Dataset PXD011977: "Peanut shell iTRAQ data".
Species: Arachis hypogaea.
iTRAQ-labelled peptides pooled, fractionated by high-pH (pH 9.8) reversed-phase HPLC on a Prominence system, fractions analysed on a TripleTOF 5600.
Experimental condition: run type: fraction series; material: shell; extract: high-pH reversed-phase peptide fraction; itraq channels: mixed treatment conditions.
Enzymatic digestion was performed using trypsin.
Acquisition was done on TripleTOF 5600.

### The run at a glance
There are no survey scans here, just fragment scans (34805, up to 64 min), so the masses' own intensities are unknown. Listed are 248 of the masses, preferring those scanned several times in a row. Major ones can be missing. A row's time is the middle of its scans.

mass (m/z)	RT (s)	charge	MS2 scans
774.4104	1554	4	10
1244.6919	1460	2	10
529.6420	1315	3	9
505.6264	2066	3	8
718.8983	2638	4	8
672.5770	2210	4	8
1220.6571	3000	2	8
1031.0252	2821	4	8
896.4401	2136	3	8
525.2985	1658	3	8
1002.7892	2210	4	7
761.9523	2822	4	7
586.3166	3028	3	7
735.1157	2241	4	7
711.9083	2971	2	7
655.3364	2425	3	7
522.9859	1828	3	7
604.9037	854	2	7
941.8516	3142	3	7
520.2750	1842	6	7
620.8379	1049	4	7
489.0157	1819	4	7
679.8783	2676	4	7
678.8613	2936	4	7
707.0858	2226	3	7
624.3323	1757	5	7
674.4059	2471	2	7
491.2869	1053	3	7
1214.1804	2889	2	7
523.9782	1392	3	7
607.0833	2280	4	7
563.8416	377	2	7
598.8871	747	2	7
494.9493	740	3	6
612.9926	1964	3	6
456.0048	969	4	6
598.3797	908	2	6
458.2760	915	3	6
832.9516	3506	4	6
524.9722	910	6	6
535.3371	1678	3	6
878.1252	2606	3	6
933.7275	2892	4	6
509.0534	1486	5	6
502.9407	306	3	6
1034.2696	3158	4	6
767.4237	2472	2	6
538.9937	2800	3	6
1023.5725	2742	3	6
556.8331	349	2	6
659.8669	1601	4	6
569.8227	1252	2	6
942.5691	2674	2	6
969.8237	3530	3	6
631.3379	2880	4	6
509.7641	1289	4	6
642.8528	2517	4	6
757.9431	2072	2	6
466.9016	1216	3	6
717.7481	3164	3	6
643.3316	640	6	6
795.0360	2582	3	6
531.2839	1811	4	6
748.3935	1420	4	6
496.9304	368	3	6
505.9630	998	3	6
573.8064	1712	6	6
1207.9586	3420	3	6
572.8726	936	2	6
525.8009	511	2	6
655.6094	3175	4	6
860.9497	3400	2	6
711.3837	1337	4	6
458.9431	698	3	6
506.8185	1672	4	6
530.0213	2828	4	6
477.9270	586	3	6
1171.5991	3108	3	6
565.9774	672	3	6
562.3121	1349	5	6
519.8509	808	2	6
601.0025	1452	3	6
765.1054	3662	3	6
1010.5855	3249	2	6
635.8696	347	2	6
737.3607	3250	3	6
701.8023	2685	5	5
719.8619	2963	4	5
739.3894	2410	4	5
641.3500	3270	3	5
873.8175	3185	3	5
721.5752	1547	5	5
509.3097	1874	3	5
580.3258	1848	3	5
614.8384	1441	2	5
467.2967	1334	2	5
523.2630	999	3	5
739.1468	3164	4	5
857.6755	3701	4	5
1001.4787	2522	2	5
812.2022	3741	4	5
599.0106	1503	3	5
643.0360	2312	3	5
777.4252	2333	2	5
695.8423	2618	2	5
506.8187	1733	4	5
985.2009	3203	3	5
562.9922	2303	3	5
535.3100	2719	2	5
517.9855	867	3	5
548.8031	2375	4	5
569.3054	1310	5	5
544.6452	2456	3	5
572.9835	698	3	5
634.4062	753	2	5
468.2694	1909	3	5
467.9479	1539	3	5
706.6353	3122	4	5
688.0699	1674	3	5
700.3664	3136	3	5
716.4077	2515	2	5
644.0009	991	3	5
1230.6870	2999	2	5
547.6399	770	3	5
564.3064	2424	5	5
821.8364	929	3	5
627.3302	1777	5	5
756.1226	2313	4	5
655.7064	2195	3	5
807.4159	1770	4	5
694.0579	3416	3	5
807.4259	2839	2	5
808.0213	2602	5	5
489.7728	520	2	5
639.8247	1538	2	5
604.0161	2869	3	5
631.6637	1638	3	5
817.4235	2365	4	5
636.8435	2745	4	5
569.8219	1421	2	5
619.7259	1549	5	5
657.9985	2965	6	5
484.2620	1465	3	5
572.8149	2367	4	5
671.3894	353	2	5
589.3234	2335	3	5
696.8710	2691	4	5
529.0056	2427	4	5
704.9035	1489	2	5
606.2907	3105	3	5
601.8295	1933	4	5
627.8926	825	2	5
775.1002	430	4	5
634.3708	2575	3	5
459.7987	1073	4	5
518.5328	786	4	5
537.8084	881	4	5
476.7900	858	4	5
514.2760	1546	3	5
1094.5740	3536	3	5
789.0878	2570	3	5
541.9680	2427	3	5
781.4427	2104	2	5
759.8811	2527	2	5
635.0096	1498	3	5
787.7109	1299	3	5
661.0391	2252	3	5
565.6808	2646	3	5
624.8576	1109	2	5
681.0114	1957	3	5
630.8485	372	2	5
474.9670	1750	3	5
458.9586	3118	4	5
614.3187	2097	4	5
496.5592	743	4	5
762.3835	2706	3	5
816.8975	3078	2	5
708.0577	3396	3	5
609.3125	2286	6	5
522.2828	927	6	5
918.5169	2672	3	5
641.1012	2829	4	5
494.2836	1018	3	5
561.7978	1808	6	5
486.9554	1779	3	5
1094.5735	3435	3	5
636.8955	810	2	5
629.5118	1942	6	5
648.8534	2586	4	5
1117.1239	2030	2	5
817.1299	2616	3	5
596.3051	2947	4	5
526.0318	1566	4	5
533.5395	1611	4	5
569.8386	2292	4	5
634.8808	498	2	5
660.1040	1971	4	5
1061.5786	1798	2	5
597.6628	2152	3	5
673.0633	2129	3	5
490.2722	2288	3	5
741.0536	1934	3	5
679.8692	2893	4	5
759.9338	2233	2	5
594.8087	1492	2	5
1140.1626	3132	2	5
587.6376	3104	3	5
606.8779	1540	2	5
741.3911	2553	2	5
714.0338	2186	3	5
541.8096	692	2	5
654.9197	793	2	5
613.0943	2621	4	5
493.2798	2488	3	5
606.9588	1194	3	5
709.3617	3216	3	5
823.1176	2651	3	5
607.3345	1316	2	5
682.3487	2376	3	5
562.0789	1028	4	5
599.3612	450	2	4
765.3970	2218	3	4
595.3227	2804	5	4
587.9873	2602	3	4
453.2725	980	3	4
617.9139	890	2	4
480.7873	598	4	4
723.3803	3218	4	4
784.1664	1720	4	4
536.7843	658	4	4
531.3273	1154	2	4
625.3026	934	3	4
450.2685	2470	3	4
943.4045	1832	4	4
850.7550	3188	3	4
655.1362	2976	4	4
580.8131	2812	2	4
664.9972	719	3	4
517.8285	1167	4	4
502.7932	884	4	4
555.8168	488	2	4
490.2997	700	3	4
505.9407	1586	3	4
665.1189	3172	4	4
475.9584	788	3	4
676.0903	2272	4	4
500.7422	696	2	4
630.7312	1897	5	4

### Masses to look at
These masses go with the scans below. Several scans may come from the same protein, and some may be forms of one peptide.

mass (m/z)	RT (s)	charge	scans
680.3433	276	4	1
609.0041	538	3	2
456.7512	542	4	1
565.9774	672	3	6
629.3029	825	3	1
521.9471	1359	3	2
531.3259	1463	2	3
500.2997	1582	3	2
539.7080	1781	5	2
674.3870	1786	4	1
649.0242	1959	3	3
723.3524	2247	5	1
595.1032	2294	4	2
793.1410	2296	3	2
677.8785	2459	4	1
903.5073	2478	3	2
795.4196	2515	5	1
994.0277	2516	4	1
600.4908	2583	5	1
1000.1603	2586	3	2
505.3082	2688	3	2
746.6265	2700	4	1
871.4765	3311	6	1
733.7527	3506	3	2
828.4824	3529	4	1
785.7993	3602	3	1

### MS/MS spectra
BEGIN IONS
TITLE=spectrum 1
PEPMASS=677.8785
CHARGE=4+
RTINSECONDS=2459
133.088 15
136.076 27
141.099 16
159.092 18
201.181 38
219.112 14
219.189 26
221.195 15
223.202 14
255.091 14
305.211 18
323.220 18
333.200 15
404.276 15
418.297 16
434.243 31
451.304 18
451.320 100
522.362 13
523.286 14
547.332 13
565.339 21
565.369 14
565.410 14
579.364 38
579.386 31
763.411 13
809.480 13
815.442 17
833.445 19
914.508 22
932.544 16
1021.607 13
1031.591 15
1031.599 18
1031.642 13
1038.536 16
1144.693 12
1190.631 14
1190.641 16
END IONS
Best match: [iTRAQ8plex]-EIQGTVVLVFQPAEEGGAGAK[iTRAQ8plex]
Assignment confidence: fairly confident, 90%
Ion assignments: {"451.320": "y1", "522.362": "y2", "547.332": "b2", "579.386": "y3", "815.442": "b5-H2O", "914.508": "b6-H2O", "932.544": "b6", "1031.599": "b7", "1144.693": "b8", "1190.631": "y10"}

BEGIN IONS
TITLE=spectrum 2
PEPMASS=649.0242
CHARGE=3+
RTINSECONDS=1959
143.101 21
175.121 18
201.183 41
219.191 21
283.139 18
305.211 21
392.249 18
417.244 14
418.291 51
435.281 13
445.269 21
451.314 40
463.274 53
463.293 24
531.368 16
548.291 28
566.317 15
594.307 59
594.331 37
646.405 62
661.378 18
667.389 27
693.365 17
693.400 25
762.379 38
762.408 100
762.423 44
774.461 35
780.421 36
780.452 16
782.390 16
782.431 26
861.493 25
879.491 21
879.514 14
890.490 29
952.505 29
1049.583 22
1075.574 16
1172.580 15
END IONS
Best match: [iTRAQ8plex]-SAMVSVIGLDSEK[iTRAQ8plex] at M+1
Assignment confidence: confident, 99%
Ion assignments: {"305.211": "cleaved tag", "392.249": "b1", "435.281": "a2", "445.269": "b2-H2O", "451.314": "y1", "463.274": "b2", "566.317": "a3", "594.331": "b3", "667.389": "y3", "693.400": "b4", "762.408": "b5-H2O", "780.421": "b5", "782.431": "y4", "861.493": "b6-H2O", "879.491": "b6", "1049.583": "b8"}

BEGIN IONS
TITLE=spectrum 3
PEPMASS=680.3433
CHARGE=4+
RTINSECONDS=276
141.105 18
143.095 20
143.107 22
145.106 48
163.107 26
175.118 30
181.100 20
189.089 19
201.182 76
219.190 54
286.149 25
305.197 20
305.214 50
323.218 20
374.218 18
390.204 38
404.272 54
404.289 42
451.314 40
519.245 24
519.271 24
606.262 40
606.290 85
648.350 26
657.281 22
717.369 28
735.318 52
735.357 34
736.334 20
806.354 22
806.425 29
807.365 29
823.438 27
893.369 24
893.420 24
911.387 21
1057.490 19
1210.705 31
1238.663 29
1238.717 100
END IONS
Best match: [iTRAQ8plex]-VEDSAK[iTRAQ8plex]PTTSSNSAESESQR
Assignment confidence: confident, 99%
Ion assignments: {"175.118": "y1", "286.149": "y2-NH3", "305.214": "cleaved tag", "390.204": "y3", "404.289": "b1", "519.245": "y4", "606.290": "y5", "648.350": "b3", "717.369": "b4-H2O", "735.318": "y6", "806.354": "y7", "806.425": "b5", "1238.717": "b6"}

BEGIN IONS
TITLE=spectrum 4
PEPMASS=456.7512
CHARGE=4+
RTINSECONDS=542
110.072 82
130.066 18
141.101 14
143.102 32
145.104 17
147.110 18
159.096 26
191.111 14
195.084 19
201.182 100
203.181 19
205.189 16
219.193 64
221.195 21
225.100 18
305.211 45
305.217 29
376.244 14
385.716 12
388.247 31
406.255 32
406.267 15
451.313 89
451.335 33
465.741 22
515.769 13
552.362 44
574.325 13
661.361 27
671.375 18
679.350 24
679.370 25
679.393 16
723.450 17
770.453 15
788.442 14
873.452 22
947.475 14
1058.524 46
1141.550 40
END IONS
Best match: [iTRAQ8plex]-TWSHGGQTLTK[iTRAQ8plex]
Assignment confidence: confident, 99%
Ion assignments: {"110.072": "immonium H", "305.211": "cleaved tag", "406.255": "b1", "451.313": "y1", "465.741": "b6^2+", "552.362": "y2", "574.325": "b2-H2O", "661.361": "b3-H2O", "679.370": "b3", "873.452": "b5", "1058.524": "b7", "1141.550": "b8-H2O"}

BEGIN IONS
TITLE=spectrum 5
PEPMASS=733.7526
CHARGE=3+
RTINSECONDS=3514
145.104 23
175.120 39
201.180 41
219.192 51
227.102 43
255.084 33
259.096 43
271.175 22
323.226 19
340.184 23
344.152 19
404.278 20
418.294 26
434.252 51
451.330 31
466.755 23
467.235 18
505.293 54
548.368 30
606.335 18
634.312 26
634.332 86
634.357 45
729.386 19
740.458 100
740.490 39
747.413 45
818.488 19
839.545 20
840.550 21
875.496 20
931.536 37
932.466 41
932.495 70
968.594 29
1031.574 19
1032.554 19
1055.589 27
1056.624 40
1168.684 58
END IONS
Best match: [iTRAQ8plex]-EAEIQGVISEVPEIILR
Assignment confidence: confident, 99%
Ion assignments: {"175.120": "y1", "227.102": "internal PE", "271.175": "y2-NH3", "340.184": "internal PEI", "434.252": "b1", "505.293": "b2", "606.335": "a3", "634.332": "b3", "740.458": "y6", "747.413": "b4", "839.545": "y7", "840.550": "y7 isotope", "932.495": "b6", "968.594": "y8", "1031.574": "b7", "1055.589": "y9", "1168.684": "y10"}

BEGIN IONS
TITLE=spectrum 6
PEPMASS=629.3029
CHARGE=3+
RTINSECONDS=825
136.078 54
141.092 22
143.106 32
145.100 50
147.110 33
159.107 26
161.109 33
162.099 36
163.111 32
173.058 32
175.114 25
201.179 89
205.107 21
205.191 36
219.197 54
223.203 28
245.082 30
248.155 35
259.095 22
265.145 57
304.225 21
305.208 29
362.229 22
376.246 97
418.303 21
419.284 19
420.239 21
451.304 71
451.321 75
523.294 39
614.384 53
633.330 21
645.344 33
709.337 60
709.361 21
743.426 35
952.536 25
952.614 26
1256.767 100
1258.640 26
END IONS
Best match: [iTRAQ8plex]-AM[Oxidation]ADFGDDEYK[iTRAQ8plex]
Assignment confidence: confident, 99%
Ion assignments: {"136.078": "immonium Y", "376.246": "b1", "451.321": "y1", "523.294": "b2", "614.384": "y2", "709.361": "b4", "743.426": "y3"}

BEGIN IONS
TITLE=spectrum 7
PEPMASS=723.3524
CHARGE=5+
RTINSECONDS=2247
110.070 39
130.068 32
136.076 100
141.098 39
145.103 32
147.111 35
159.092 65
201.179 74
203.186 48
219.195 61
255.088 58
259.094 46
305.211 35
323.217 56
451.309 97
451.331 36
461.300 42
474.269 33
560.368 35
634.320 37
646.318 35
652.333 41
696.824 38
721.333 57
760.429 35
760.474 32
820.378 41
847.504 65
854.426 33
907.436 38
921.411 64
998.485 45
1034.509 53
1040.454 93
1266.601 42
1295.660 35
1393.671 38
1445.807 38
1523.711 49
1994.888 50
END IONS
Best match: [iTRAQ8plex]-MHEGRPHAGDMIAN[Deamidated]GDIQLMVITSSGDALDR
Assignment confidence: tentative, 60%
Not ruled out: [iTRAQ8plex]-MHEGRPHAGDMIANGDIQLMVITSSGDALDR at M+1 [doubtful, 25%]
A deamidated peptide is hard to tell from a heavier isotope of the unmodified one.
Ion assignments (top candidate): {"110.070": "immonium H", "305.211": "cleaved tag", "474.269": "y4", "646.318": "y6", "820.378": "y8", "854.426": "b13^2+", "921.411": "y9", "1034.509": "y10", "1523.711": "b11", "1994.888": "b16"}

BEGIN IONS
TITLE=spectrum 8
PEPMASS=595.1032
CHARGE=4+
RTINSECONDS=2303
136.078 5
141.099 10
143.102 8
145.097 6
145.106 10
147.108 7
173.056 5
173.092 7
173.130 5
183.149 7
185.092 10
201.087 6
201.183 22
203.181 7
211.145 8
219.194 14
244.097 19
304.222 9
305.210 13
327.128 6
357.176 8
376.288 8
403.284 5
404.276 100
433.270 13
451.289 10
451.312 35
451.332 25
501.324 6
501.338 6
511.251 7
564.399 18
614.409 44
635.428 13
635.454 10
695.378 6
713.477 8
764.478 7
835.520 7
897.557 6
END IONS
Best match: [iTRAQ8plex]-VPIVTTVN[Deamidated]GAIATAEAIK[iTRAQ8plex]
Assignment confidence: leaning, 80%
Not ruled out: [iTRAQ8plex]-VPIVTTVNGAIATAEAIK[iTRAQ8plex] at M+1 [doubtful, 10%]
A deamidated peptide is hard to tell from a heavier isotope of the unmodified one.
Ion assignments (top candidate): {"145.097": "internal AT-CO", "173.092": "internal AT", "305.210": "cleaved tag", "376.288": "a1", "404.276": "b1", "451.312": "y1", "501.338": "b2", "564.399": "y2", "614.409": "b3", "635.428": "y3", "713.477": "b4", "764.478": "y4", "835.520": "y5", "897.557": "b6-H2O"}

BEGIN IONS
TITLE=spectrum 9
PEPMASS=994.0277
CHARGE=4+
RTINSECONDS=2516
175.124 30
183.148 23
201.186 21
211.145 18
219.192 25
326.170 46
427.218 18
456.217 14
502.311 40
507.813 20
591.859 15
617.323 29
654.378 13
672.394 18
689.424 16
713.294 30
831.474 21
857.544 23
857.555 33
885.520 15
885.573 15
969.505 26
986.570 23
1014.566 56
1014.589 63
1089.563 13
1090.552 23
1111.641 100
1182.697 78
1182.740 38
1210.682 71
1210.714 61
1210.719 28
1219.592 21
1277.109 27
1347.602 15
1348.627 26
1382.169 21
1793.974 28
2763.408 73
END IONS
Best match: [iTRAQ8plex]-VREPVEPVPLDEEEISAK[iTRAQ8plex]EEEETIDEVVR
Assignment confidence: fairly confident, 90%
Ion assignments: {"183.148": "internal PL-CO", "211.145": "internal PL", "326.170": "internal EPV", "617.323": "y5", "654.378": "b9^2+", "672.394": "b3-NH3", "689.424": "b3", "713.294": "internal PLDEEE", "969.505": "y14^2+", "1014.589": "b6", "1089.563": "y9", "1090.552": "y16^2+", "1111.641": "b7", "1210.714": "b8", "1219.592": "y18^2+", "1277.109": "y19^2+", "1347.602": "y11", "1382.169": "y21^2+", "1793.974": "b13", "2763.408": "y21"}

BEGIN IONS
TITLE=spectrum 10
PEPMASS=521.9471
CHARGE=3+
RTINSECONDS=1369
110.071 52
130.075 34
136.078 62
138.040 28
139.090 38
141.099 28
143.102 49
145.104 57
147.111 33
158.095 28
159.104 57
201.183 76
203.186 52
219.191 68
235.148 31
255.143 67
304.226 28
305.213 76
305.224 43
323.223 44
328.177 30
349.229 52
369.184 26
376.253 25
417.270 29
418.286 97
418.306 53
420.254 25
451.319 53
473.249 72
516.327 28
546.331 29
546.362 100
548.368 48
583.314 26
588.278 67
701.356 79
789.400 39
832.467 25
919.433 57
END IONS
Best match: [iTRAQ8plex]-LQVSMIDSNPR
Assignment confidence: fairly confident, 90%
Ion assignments: {"158.095": "y1-NH3", "255.143": "y2-NH3", "305.213": "cleaved tag", "473.249": "y4", "546.362": "b2", "588.278": "y5", "701.356": "y6", "919.433": "y8"}

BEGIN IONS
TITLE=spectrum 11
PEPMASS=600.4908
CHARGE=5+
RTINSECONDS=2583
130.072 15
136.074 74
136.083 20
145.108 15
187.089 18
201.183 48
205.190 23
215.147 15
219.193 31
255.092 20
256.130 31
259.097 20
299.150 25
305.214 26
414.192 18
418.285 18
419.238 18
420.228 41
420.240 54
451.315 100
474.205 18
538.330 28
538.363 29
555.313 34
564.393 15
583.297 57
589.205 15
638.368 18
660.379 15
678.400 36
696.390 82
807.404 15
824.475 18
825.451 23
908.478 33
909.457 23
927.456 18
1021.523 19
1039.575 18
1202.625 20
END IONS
Best match: [iTRAQ8plex]-DYLETLYYGEYMNSGAGAGTSK[iTRAQ8plex]
Assignment confidence: fairly confident, 90%
Ion assignments: {"136.074": "immonium Y", "305.214": "cleaved tag", "420.240": "b1", "451.315": "y1", "555.313": "a2", "583.297": "b2", "678.400": "y4-H2O", "696.390": "b3", "807.404": "b4-H2O", "824.475": "y6", "908.478": "b5-H2O", "1039.575": "b6", "1202.625": "b7"}

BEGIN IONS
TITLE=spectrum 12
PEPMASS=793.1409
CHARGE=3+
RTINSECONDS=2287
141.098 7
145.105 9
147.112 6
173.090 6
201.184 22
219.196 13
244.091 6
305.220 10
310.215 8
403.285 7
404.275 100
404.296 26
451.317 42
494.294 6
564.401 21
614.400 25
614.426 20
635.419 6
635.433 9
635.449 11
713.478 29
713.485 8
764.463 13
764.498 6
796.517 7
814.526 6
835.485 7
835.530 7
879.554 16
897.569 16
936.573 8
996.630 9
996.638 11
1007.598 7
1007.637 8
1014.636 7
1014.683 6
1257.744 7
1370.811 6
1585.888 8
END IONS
Best match: [iTRAQ8plex]-VPIVTTVN[Deamidated]GAIATAEAIK[iTRAQ8plex]
Assignment confidence: fairly confident, 90%
Ion assignments: {"173.090": "internal AT", "244.091": "internal N[Deamidated]GA", "404.275": "b1", "451.317": "y1", "564.401": "y2", "614.426": "b3", "635.433": "y3", "713.485": "b4", "796.517": "b5-H2O", "814.526": "b5", "835.530": "y5", "897.569": "b6-H2O", "936.573": "y6", "996.638": "b7-H2O", "1007.598": "y7", "1014.636": "b7", "1257.744": "b10", "1370.811": "b11"}

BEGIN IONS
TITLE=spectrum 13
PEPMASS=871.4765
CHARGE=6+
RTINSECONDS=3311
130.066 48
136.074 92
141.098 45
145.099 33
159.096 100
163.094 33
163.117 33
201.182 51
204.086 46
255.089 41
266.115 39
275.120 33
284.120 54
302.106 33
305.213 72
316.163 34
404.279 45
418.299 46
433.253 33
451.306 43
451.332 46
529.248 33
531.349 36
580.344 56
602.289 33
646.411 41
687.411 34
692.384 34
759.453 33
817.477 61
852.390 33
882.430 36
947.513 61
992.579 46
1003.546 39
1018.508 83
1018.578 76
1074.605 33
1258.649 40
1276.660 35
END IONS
Best match: none found

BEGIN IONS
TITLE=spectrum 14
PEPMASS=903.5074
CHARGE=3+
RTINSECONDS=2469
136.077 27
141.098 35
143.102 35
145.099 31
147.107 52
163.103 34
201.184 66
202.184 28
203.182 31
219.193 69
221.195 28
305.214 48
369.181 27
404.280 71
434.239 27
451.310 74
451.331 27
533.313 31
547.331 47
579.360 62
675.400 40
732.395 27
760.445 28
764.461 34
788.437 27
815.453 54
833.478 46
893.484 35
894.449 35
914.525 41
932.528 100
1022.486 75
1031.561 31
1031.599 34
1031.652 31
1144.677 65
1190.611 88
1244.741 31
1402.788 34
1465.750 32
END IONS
The same neutral mass as scan 1, in a different charge state and at about the same time. Recurring here: scan 1's b2, b6, b7, b8, y1 and y10.
Best match: [iTRAQ8plex]-EIQGTVVLVFQPAEEGGAGAK[iTRAQ8plex]
Assignment confidence: confident, 99%
Ion assignments: {"451.310": "y1", "547.331": "b2", "675.400": "b3", "764.461": "y6", "815.453": "b5-H2O", "833.478": "b5", "893.484": "y7", "914.525": "b6-H2O", "932.528": "b6", "1031.599": "b7", "1144.677": "b8", "1190.611": "y10", "1465.750": "y12"}

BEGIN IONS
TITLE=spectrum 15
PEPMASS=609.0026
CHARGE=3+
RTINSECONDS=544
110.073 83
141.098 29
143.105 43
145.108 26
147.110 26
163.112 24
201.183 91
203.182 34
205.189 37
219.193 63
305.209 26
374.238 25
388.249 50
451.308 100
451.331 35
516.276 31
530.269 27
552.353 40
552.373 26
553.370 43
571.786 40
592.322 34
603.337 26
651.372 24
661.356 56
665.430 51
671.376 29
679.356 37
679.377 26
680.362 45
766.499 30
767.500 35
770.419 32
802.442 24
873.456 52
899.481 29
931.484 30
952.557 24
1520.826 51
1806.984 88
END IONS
Best match: [iTRAQ8plex]-TWSHGGQ[Deamidated]TLTK[iTRAQ8plex]
Assignment confidence: doubtful, 35%
Ion assignments: {"110.073": "immonium H", "530.269": "b7^2+", "552.373": "y2", "571.786": "b8-H2O^2+", "603.337": "prec-NH3^3+", "651.372": "a3", "661.356": "b3-H2O", "679.377": "b3", "766.499": "y4", "873.456": "b5", "952.557": "y6"}

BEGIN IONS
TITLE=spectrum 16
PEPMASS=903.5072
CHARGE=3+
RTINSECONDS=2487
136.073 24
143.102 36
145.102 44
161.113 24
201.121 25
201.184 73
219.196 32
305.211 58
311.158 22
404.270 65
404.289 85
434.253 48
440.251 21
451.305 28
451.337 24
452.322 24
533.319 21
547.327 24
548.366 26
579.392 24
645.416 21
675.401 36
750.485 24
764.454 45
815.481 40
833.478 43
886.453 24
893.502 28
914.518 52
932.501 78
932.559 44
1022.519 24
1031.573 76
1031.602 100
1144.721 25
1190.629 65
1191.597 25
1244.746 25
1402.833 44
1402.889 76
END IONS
Same precursor as scan 14 and at about the same time. The peaks in common include that scan's b3, b5, b7, y6, y7 and y10.
Best match: [iTRAQ8plex]-EIQGTVVLVFQPAEEGGAGAK[iTRAQ8plex]
Assignment confidence: fairly confident, 90%
Ion assignments: {"305.211": "cleaved tag", "434.253": "b1", "675.401": "b3", "764.454": "y6", "833.478": "b5", "893.502": "y7", "914.518": "b6-H2O", "1031.602": "b7", "1190.629": "y10"}

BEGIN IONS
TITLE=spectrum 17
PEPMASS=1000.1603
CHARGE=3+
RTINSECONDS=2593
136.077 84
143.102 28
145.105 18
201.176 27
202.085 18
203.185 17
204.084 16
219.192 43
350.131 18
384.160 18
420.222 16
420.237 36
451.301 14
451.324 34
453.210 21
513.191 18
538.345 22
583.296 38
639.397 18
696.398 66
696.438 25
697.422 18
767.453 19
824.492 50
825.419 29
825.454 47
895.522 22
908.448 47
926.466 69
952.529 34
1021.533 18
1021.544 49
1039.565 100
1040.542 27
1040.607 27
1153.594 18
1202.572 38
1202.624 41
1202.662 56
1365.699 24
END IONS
The same neutral mass as scan 11, at another charge and at about the same time. Recurring here: scan 11's b1, b2, b3, b6, b7, y1 and y6.
Best match: [iTRAQ8plex]-DYLETLYYGEYMNSGAGAGTSK[iTRAQ8plex]
Assignment confidence: confident, 98%
Ion assignments: {"136.077": "immonium Y", "350.131": "internal YGE", "420.237": "b1", "451.324": "y1", "538.345": "y2", "583.296": "b2", "639.397": "y3", "696.398": "b3", "767.453": "y5", "824.492": "y6", "825.419": "b4", "895.522": "y7", "926.466": "b5", "952.529": "y8", "1021.544": "b6-H2O", "1039.565": "b6", "1153.594": "y10", "1202.624": "b7", "1365.699": "b8"}

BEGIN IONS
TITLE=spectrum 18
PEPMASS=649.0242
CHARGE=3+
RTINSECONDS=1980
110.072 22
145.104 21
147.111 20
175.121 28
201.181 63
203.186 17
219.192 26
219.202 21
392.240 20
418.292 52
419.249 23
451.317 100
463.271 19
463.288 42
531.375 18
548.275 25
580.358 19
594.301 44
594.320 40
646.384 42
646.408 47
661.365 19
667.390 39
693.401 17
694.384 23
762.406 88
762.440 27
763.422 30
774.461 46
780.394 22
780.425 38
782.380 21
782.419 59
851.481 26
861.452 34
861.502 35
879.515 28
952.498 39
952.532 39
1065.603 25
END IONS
Best match: [iTRAQ8plex]-SAMVSVIGLDSEK[iTRAQ8plex] at M+1
Assignment confidence: confident, 99%
Ion assignments: {"392.240": "b1", "451.317": "y1", "463.288": "b2", "580.358": "y2", "594.320": "b3", "667.390": "y3", "762.406": "b5-H2O", "780.425": "b5", "782.419": "y4", "952.532": "y6", "1065.603": "y7"}

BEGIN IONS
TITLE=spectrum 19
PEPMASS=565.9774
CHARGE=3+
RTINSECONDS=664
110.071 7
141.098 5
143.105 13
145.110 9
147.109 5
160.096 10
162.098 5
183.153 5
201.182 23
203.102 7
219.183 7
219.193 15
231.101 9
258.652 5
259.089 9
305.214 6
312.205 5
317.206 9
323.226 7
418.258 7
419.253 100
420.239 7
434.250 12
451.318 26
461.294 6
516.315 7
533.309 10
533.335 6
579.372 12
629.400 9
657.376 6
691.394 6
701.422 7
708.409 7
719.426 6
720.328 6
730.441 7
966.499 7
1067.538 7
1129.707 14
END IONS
Best match: [iTRAQ8plex]-NPLTEEEQK[iTRAQ8plex]
Assignment confidence: confident, 99%
Ion assignments: {"259.089": "internal EE", "419.253": "b1", "451.318": "y1", "516.315": "b2", "579.372": "y2", "629.400": "b3", "691.394": "y3-NH3", "708.409": "y3", "730.441": "b4", "966.499": "y5", "1067.538": "y6"}

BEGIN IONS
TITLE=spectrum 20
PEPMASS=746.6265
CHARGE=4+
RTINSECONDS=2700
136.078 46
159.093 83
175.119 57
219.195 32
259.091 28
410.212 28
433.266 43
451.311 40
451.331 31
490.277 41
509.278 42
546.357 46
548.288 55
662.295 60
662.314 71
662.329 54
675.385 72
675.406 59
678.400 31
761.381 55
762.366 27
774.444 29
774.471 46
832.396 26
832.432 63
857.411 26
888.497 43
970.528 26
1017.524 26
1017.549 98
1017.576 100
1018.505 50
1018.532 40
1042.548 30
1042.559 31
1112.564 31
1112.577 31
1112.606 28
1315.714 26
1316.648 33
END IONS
Best match: [iTRAQ8plex]-GAIEVNEYSQSSVPSIWAVGDVTDR
Assignment confidence: fairly confident, 90%
Ion assignments: {"136.078": "immonium Y", "159.093": "immonium W", "175.119": "y1", "433.266": "b2", "546.357": "b3", "662.314": "y6", "675.406": "b4", "761.381": "y7", "774.471": "b5", "832.432": "y8", "888.497": "b6", "1017.549": "b7", "1018.505": "y9"}

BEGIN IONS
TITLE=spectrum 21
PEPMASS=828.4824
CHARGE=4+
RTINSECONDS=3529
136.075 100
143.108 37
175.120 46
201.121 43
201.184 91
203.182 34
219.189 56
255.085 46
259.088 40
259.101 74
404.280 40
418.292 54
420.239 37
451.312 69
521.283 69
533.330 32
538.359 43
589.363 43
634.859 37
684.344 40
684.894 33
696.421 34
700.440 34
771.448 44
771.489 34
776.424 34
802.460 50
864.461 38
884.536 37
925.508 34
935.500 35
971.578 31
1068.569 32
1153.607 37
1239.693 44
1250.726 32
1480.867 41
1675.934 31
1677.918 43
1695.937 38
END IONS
Best match: [iTRAQ8plex]-DK[iTRAQ8plex]LDSTVLSQPAIYVTSLAAVELLR
Assignment confidence: fairly confident, 90%
Ion assignments: {"136.075": "immonium Y", "175.120": "y1", "420.239": "b1", "634.859": "b6^2+", "700.440": "y6", "884.536": "y8", "971.578": "y9", "1250.726": "b6-H2O", "1480.867": "b8", "1695.937": "b10"}

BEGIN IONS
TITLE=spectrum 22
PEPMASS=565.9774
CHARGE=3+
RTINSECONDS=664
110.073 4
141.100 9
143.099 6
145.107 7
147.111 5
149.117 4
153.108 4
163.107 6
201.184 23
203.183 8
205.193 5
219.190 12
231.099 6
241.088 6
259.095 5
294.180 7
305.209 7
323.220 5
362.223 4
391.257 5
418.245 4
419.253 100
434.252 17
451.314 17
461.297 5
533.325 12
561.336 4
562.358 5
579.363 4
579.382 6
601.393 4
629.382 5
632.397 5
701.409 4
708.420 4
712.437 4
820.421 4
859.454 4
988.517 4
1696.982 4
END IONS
The same precursor as scan 19 and at about the same time. Recurring here: that scan's b1, y1, y2 and y3.
Best match: [iTRAQ8plex]-NPLTEEEQK[iTRAQ8plex]
Assignment confidence: confident, 99%
Ion assignments: {"305.209": "cleaved tag", "391.257": "a1", "419.253": "b1", "451.314": "y1", "562.358": "y2-NH3", "579.382": "y2", "601.393": "a3", "629.382": "b3", "708.420": "y3", "712.437": "b4-H2O", "820.421": "y4-NH3", "988.517": "b6"}

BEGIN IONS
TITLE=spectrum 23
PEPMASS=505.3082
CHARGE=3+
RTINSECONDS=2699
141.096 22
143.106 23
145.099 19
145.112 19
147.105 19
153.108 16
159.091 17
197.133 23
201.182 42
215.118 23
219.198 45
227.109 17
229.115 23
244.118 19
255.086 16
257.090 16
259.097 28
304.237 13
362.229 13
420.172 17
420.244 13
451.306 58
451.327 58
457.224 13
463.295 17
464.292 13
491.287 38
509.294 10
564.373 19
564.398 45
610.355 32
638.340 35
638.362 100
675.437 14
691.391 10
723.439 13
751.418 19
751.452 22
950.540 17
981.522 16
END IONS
Best match: [iTRAQ8plex]-WFLAQLK[iTRAQ8plex]
Assignment confidence: fairly confident, 95%
Ion assignments: {"159.091": "immonium W", "451.327": "y1", "463.295": "a1", "491.287": "b1", "564.398": "y2", "610.355": "a2", "638.362": "b2", "675.437": "y3-NH3", "723.439": "a3", "751.452": "b3", "950.540": "b5"}

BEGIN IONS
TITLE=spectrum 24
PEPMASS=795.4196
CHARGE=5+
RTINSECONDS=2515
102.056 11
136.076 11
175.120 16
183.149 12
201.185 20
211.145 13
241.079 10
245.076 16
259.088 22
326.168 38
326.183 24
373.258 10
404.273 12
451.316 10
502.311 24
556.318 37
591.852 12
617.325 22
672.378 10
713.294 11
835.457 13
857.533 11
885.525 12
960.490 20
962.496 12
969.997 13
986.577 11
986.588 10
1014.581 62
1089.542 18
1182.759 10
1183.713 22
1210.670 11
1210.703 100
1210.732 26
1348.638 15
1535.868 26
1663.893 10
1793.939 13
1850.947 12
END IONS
The same neutral mass as scan 9, in a different charge state and at about the same time. Shared peaks include that scan's b6, b8, b13, y5 and y9.
Best match: [iTRAQ8plex]-VREPVEPVPLDEEEISAK[iTRAQ8plex]EEEETIDEVVR
Assignment confidence: fairly confident, 90%
Ion assignments: {"175.120": "y1", "245.076": "internal DE", "326.168": "internal EPV", "373.258": "y3", "404.273": "b1", "556.318": "b7^2+", "617.325": "y5", "713.294": "internal PLDEEE", "885.525": "b5", "960.490": "y8", "986.588": "a6", "1014.581": "b6", "1089.542": "y9", "1210.703": "b8", "1535.868": "b11", "1793.939": "b13", "1850.947": "y13"}

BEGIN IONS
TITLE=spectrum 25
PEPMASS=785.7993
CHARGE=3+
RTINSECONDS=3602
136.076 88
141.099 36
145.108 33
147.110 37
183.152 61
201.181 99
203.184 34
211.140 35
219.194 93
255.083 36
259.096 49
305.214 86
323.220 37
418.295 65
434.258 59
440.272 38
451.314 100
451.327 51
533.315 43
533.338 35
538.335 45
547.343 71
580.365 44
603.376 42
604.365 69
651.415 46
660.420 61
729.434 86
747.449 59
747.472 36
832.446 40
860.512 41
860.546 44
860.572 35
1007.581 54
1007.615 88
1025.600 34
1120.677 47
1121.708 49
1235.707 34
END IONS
Best match: [iTRAQ8plex]-EILSLFLPLTDSALSK[iTRAQ8plex]
Assignment confidence: confident, 99%
Ion assignments: {"434.258": "b1", "451.314": "y1", "547.343": "b2", "660.420": "b3", "729.434": "b4-H2O", "747.449": "b4", "860.546": "b5", "1007.581": "y7-H2O", "1007.615": "b6", "1120.677": "b7", "1235.707": "y9"}

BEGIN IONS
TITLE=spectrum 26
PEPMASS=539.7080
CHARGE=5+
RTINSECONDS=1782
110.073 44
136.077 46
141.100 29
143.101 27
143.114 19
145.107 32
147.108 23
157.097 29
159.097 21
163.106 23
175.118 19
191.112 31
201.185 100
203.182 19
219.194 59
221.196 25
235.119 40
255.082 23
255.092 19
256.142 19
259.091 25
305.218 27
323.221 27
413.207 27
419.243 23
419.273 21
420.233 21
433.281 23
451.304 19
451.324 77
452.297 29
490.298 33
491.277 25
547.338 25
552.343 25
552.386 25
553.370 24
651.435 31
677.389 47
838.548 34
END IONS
Best match: [iTRAQ8plex]-K[iTRAQ8plex]TPASFEPSIDYVVTK[iTRAQ8plex]
Assignment confidence: fairly confident, 90%
Ion assignments: {"136.077": "immonium Y", "451.324": "y1", "547.338": "b5^2+", "651.435": "y3", "838.548": "b2"}

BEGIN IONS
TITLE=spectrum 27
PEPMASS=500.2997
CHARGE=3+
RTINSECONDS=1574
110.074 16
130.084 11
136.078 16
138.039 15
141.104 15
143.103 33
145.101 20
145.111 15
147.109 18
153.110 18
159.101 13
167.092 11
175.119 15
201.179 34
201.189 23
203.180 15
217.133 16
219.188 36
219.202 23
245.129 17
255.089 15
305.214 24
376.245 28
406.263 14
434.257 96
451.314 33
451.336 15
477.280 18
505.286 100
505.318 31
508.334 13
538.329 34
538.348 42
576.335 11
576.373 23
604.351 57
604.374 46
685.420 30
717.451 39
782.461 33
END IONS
Best match: [iTRAQ8plex]-EAVLPFSK[iTRAQ8plex]
Assignment confidence: fairly confident, 95%
Ion assignments: {"217.133": "internal PF-CO", "245.129": "internal PF", "406.263": "a1", "434.257": "b1", "451.314": "y1", "505.286": "b2", "538.348": "y2", "576.373": "a3", "604.351": "b3", "685.420": "y3", "717.451": "b4", "782.461": "y4"}

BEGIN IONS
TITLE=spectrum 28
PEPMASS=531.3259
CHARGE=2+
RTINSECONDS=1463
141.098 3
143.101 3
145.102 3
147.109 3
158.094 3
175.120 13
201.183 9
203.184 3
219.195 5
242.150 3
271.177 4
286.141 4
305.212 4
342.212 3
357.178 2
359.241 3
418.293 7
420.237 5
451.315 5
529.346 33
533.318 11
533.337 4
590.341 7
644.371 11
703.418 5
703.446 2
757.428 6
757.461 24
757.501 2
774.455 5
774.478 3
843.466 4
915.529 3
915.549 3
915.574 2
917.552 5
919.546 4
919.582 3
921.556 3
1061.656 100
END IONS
Best match: [iTRAQ8plex]-IDGLALR
Assignment confidence: confident, 99%
Ion assignments: {"158.094": "y1-NH3", "175.120": "y1", "242.150": "internal GLA", "271.177": "y2-NH3", "305.212": "cleaved tag", "342.212": "y3-NH3", "359.241": "y3", "418.293": "b1", "529.346": "y5", "533.318": "b2", "590.341": "b3", "644.371": "y6", "703.418": "b4", "774.455": "b5", "1061.656": "prec"}

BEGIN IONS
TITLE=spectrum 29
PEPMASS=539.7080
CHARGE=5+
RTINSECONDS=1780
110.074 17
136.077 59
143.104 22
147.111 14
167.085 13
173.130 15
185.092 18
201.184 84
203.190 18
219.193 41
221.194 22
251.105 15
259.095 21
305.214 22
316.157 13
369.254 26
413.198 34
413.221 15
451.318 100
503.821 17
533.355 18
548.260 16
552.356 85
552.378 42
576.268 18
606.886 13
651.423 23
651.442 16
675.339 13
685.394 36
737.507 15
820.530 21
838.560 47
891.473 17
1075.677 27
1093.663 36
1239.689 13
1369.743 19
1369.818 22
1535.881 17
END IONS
Same precursor as scan 26 and at about the same time. Recurring here: that scan's b2, y1 and y3.
Best match: [iTRAQ8plex]-K[iTRAQ8plex]TPASFEPSIDYVVTK[iTRAQ8plex]
Assignment confidence: confident, 99%
Ion assignments: {"136.077": "immonium Y", "185.092": "internal PS", "369.254": "b1^2+", "413.198": "internal PSID", "451.318": "y1", "503.821": "b4^2+", "552.356": "y2", "651.442": "y3", "685.394": "b7^2+", "737.507": "b1", "820.530": "b2-H2O", "838.560": "b2", "891.473": "b11^2+", "1075.677": "b5-H2O", "1093.663": "b5", "1369.818": "b7", "1535.881": "b9-H2O"}

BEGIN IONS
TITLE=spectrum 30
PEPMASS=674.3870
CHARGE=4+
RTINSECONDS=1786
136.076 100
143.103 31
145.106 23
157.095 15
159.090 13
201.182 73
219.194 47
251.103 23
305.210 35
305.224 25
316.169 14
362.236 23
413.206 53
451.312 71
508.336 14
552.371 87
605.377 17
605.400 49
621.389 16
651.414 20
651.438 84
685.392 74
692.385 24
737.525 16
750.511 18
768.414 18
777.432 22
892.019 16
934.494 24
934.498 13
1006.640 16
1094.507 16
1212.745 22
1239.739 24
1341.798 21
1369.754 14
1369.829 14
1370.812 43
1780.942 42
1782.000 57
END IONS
Same neutral mass as scan 29, at another charge and at about the same time. Recurring here: scan 29's b1, b7^2+, y1 and y3.
Best match: [iTRAQ8plex]-K[iTRAQ8plex]TPASFEPSIDYVVTK[iTRAQ8plex]
Assignment confidence: confident, 99%
Ion assignments: {"136.076": "immonium Y", "413.206": "internal PSID", "451.312": "y1", "552.371": "y2", "651.438": "y3", "685.392": "b7^2+", "737.525": "b1", "750.511": "y4", "777.432": "b9^2+", "1006.640": "b4", "1782.000": "b11"}

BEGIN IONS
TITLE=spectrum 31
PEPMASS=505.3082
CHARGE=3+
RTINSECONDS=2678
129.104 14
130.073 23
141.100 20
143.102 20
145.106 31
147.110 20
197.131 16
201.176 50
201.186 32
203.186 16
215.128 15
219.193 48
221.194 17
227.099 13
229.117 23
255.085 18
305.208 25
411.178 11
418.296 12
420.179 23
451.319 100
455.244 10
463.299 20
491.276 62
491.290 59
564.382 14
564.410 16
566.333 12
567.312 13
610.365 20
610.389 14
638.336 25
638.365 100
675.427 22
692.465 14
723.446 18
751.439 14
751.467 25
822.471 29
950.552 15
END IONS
The same precursor as scan 23 and at about the same time. The peaks in common include scan 23's b1, b2, b3, b5, y1 and y2.
Best match: [iTRAQ8plex]-WFLAQLK[iTRAQ8plex]
Assignment confidence: confident, 99%
Ion assignments: {"451.319": "y1", "463.299": "a1", "491.290": "b1", "564.410": "y2", "610.365": "a2", "638.365": "b2", "675.427": "y3-NH3", "692.465": "y3", "723.446": "a3", "751.439": "b3", "822.471": "b4", "950.552": "b5"}

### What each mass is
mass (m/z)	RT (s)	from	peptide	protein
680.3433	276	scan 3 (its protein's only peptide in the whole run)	[iTRAQ8plex]-VEDSAK[iTRAQ8plex]PTTSSNSAESESQR	HECT-type E3 ubiquitin transferase (A0A444Y9S2) (rests on one peptide)
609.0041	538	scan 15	[iTRAQ8plex]-TWSHGGQ[Deamidated]TLTK[iTRAQ8plex] (only a guess)	ER membrane protein complex subunit 10 (A0A444ZQW5), if the peptide is right
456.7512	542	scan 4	[iTRAQ8plex]-TWSHGGQTLTK[iTRAQ8plex]	ER membrane protein complex subunit 10 (A0A444ZQW5)
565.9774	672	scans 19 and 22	[iTRAQ8plex]-NPLTEEEQK[iTRAQ8plex]	ER membrane protein complex subunit 10 (A0A444ZQW5)
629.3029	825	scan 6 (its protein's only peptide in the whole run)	[iTRAQ8plex]-AM[Oxidation]ADFGDDEYK[iTRAQ8plex]	glucose-6-phosphate 1-epimerase (A0A444ZI52) (rests on one peptide)
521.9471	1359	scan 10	[iTRAQ8plex]-LQVSMIDSNPR	CCR4-NOT transcription complex subunit (A0A445EHC9)
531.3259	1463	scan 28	[iTRAQ8plex]-IDGLALR	Carbamoyl phosphate synthase arginine-specific large chain, chloroplastic (A0A445BW99)
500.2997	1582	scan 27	[iTRAQ8plex]-EAVLPFSK[iTRAQ8plex]	Carbamoyl phosphate synthase arginine-specific large chain, chloroplastic (A0A445BW99)
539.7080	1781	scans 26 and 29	[iTRAQ8plex]-K[iTRAQ8plex]TPASFEPSIDYVVTK[iTRAQ8plex]	Carbamoyl phosphate synthase arginine-specific large chain, chloroplastic (A0A445BW99)
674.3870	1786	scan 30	[iTRAQ8plex]-K[iTRAQ8plex]TPASFEPSIDYVVTK[iTRAQ8plex]	Carbamoyl phosphate synthase arginine-specific large chain, chloroplastic (A0A445BW99)
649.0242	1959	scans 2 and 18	[iTRAQ8plex]-SAMVSVIGLDSEK[iTRAQ8plex] at M+1	Malonyl-CoA:ACP transacylase (MAT) domain-containing protein (A0A445EVS9)
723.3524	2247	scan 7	[iTRAQ8plex]-MHEGRPHAGDMIAN[Deamidated]GDIQLMVITSSGDALDR (uncertain)	Carbamoyl phosphate synthase arginine-specific large chain, chloroplastic (A0A445BW99)
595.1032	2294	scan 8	[iTRAQ8plex]-VPIVTTVN[Deamidated]GAIATAEAIK[iTRAQ8plex] (uncertain)	Carbamoyl phosphate synthase arginine-specific large chain, chloroplastic (A0A445BW99)
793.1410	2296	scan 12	[iTRAQ8plex]-VPIVTTVN[Deamidated]GAIATAEAIK[iTRAQ8plex]	Carbamoyl phosphate synthase arginine-specific large chain, chloroplastic (A0A445BW99)
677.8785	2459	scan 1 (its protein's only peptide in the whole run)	[iTRAQ8plex]-EIQGTVVLVFQPAEEGGAGAK[iTRAQ8plex]	Peptidase M20 dimerisation domain-containing protein (A0A445BPI3) (rests on one peptide)
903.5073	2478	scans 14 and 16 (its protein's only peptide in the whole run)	[iTRAQ8plex]-EIQGTVVLVFQPAEEGGAGAK[iTRAQ8plex]	Peptidase M20 dimerisation domain-containing protein (A0A445BPI3) (rests on one peptide)
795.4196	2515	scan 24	[iTRAQ8plex]-VREPVEPVPLDEEEISAK[iTRAQ8plex]EEEETIDEVVR	Sigma 54 modulation/S30EA ribosomal protein C-terminal domain-containing protein (A0A444X4A7)
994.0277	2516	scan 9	[iTRAQ8plex]-VREPVEPVPLDEEEISAK[iTRAQ8plex]EEEETIDEVVR	Sigma 54 modulation/S30EA ribosomal protein C-terminal domain-containing protein (A0A444X4A7)
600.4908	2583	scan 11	[iTRAQ8plex]-DYLETLYYGEYMNSGAGAGTSK[iTRAQ8plex]	Pectinesterase (A0A445D7V0)
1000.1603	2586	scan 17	[iTRAQ8plex]-DYLETLYYGEYMNSGAGAGTSK[iTRAQ8plex]	Pectinesterase (A0A445D7V0)
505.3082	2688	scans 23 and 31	[iTRAQ8plex]-WFLAQLK[iTRAQ8plex]	Carbamoyl phosphate synthase arginine-specific large chain, chloroplastic (A0A445BW99)
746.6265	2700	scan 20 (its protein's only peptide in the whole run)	[iTRAQ8plex]-GAIEVNEYSQSSVPSIWAVGDVTDR	Glutathione reductase (A0A444YGG9) (rests on one peptide)
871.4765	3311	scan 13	not assigned	-
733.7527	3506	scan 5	[iTRAQ8plex]-EAEIQGVISEVPEIILR	CCR4-NOT transcription complex subunit (A0A445EHC9)
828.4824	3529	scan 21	[iTRAQ8plex]-DK[iTRAQ8plex]LDSTVLSQPAIYVTSLAAVELLR	Malonyl-CoA:ACP transacylase (MAT) domain-containing protein (A0A445EVS9)
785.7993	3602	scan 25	[iTRAQ8plex]-EILSLFLPLTDSALSK[iTRAQ8plex]	CCR4-NOT transcription complex subunit (A0A445EHC9)

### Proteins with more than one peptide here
- Scans 2, 18 and 21: 2 peptides of Malonyl-CoA:ACP transacylase (MAT) domain-containing protein (Ahy_A01g004327, A0A445EVS9). These scans cover residues 269-293 and 350-362 of its 523 residues.
- Scans 4, 19 and 22: 2 peptides of ER membrane protein complex subunit 10 (Ahy_B04g073637, A0A444ZQW5). These scans cover residues 94-104 and 110-118 of its 296 residues. Scan 15 may belong here too.
- Scans 5, 10 and 25: 3 peptides of CCR4-NOT transcription complex subunit (Ahy_A02g009473, A0A445EHC9). These scans cover residues 269-284, 654-664 and 1667-1683 of its 2411 residues.
- Scans 7, 8, 12, 23, 26, 27, 28, 29, 30 and 31: 6 peptides of Carbamoyl phosphate synthase arginine-specific large chain, chloroplastic (Ahy_A08g039279, A0A445BW99). These scans cover residues 432-447, 550-556, 995-1002, 1097-1134 and 1142-1159 of its 1179 residues.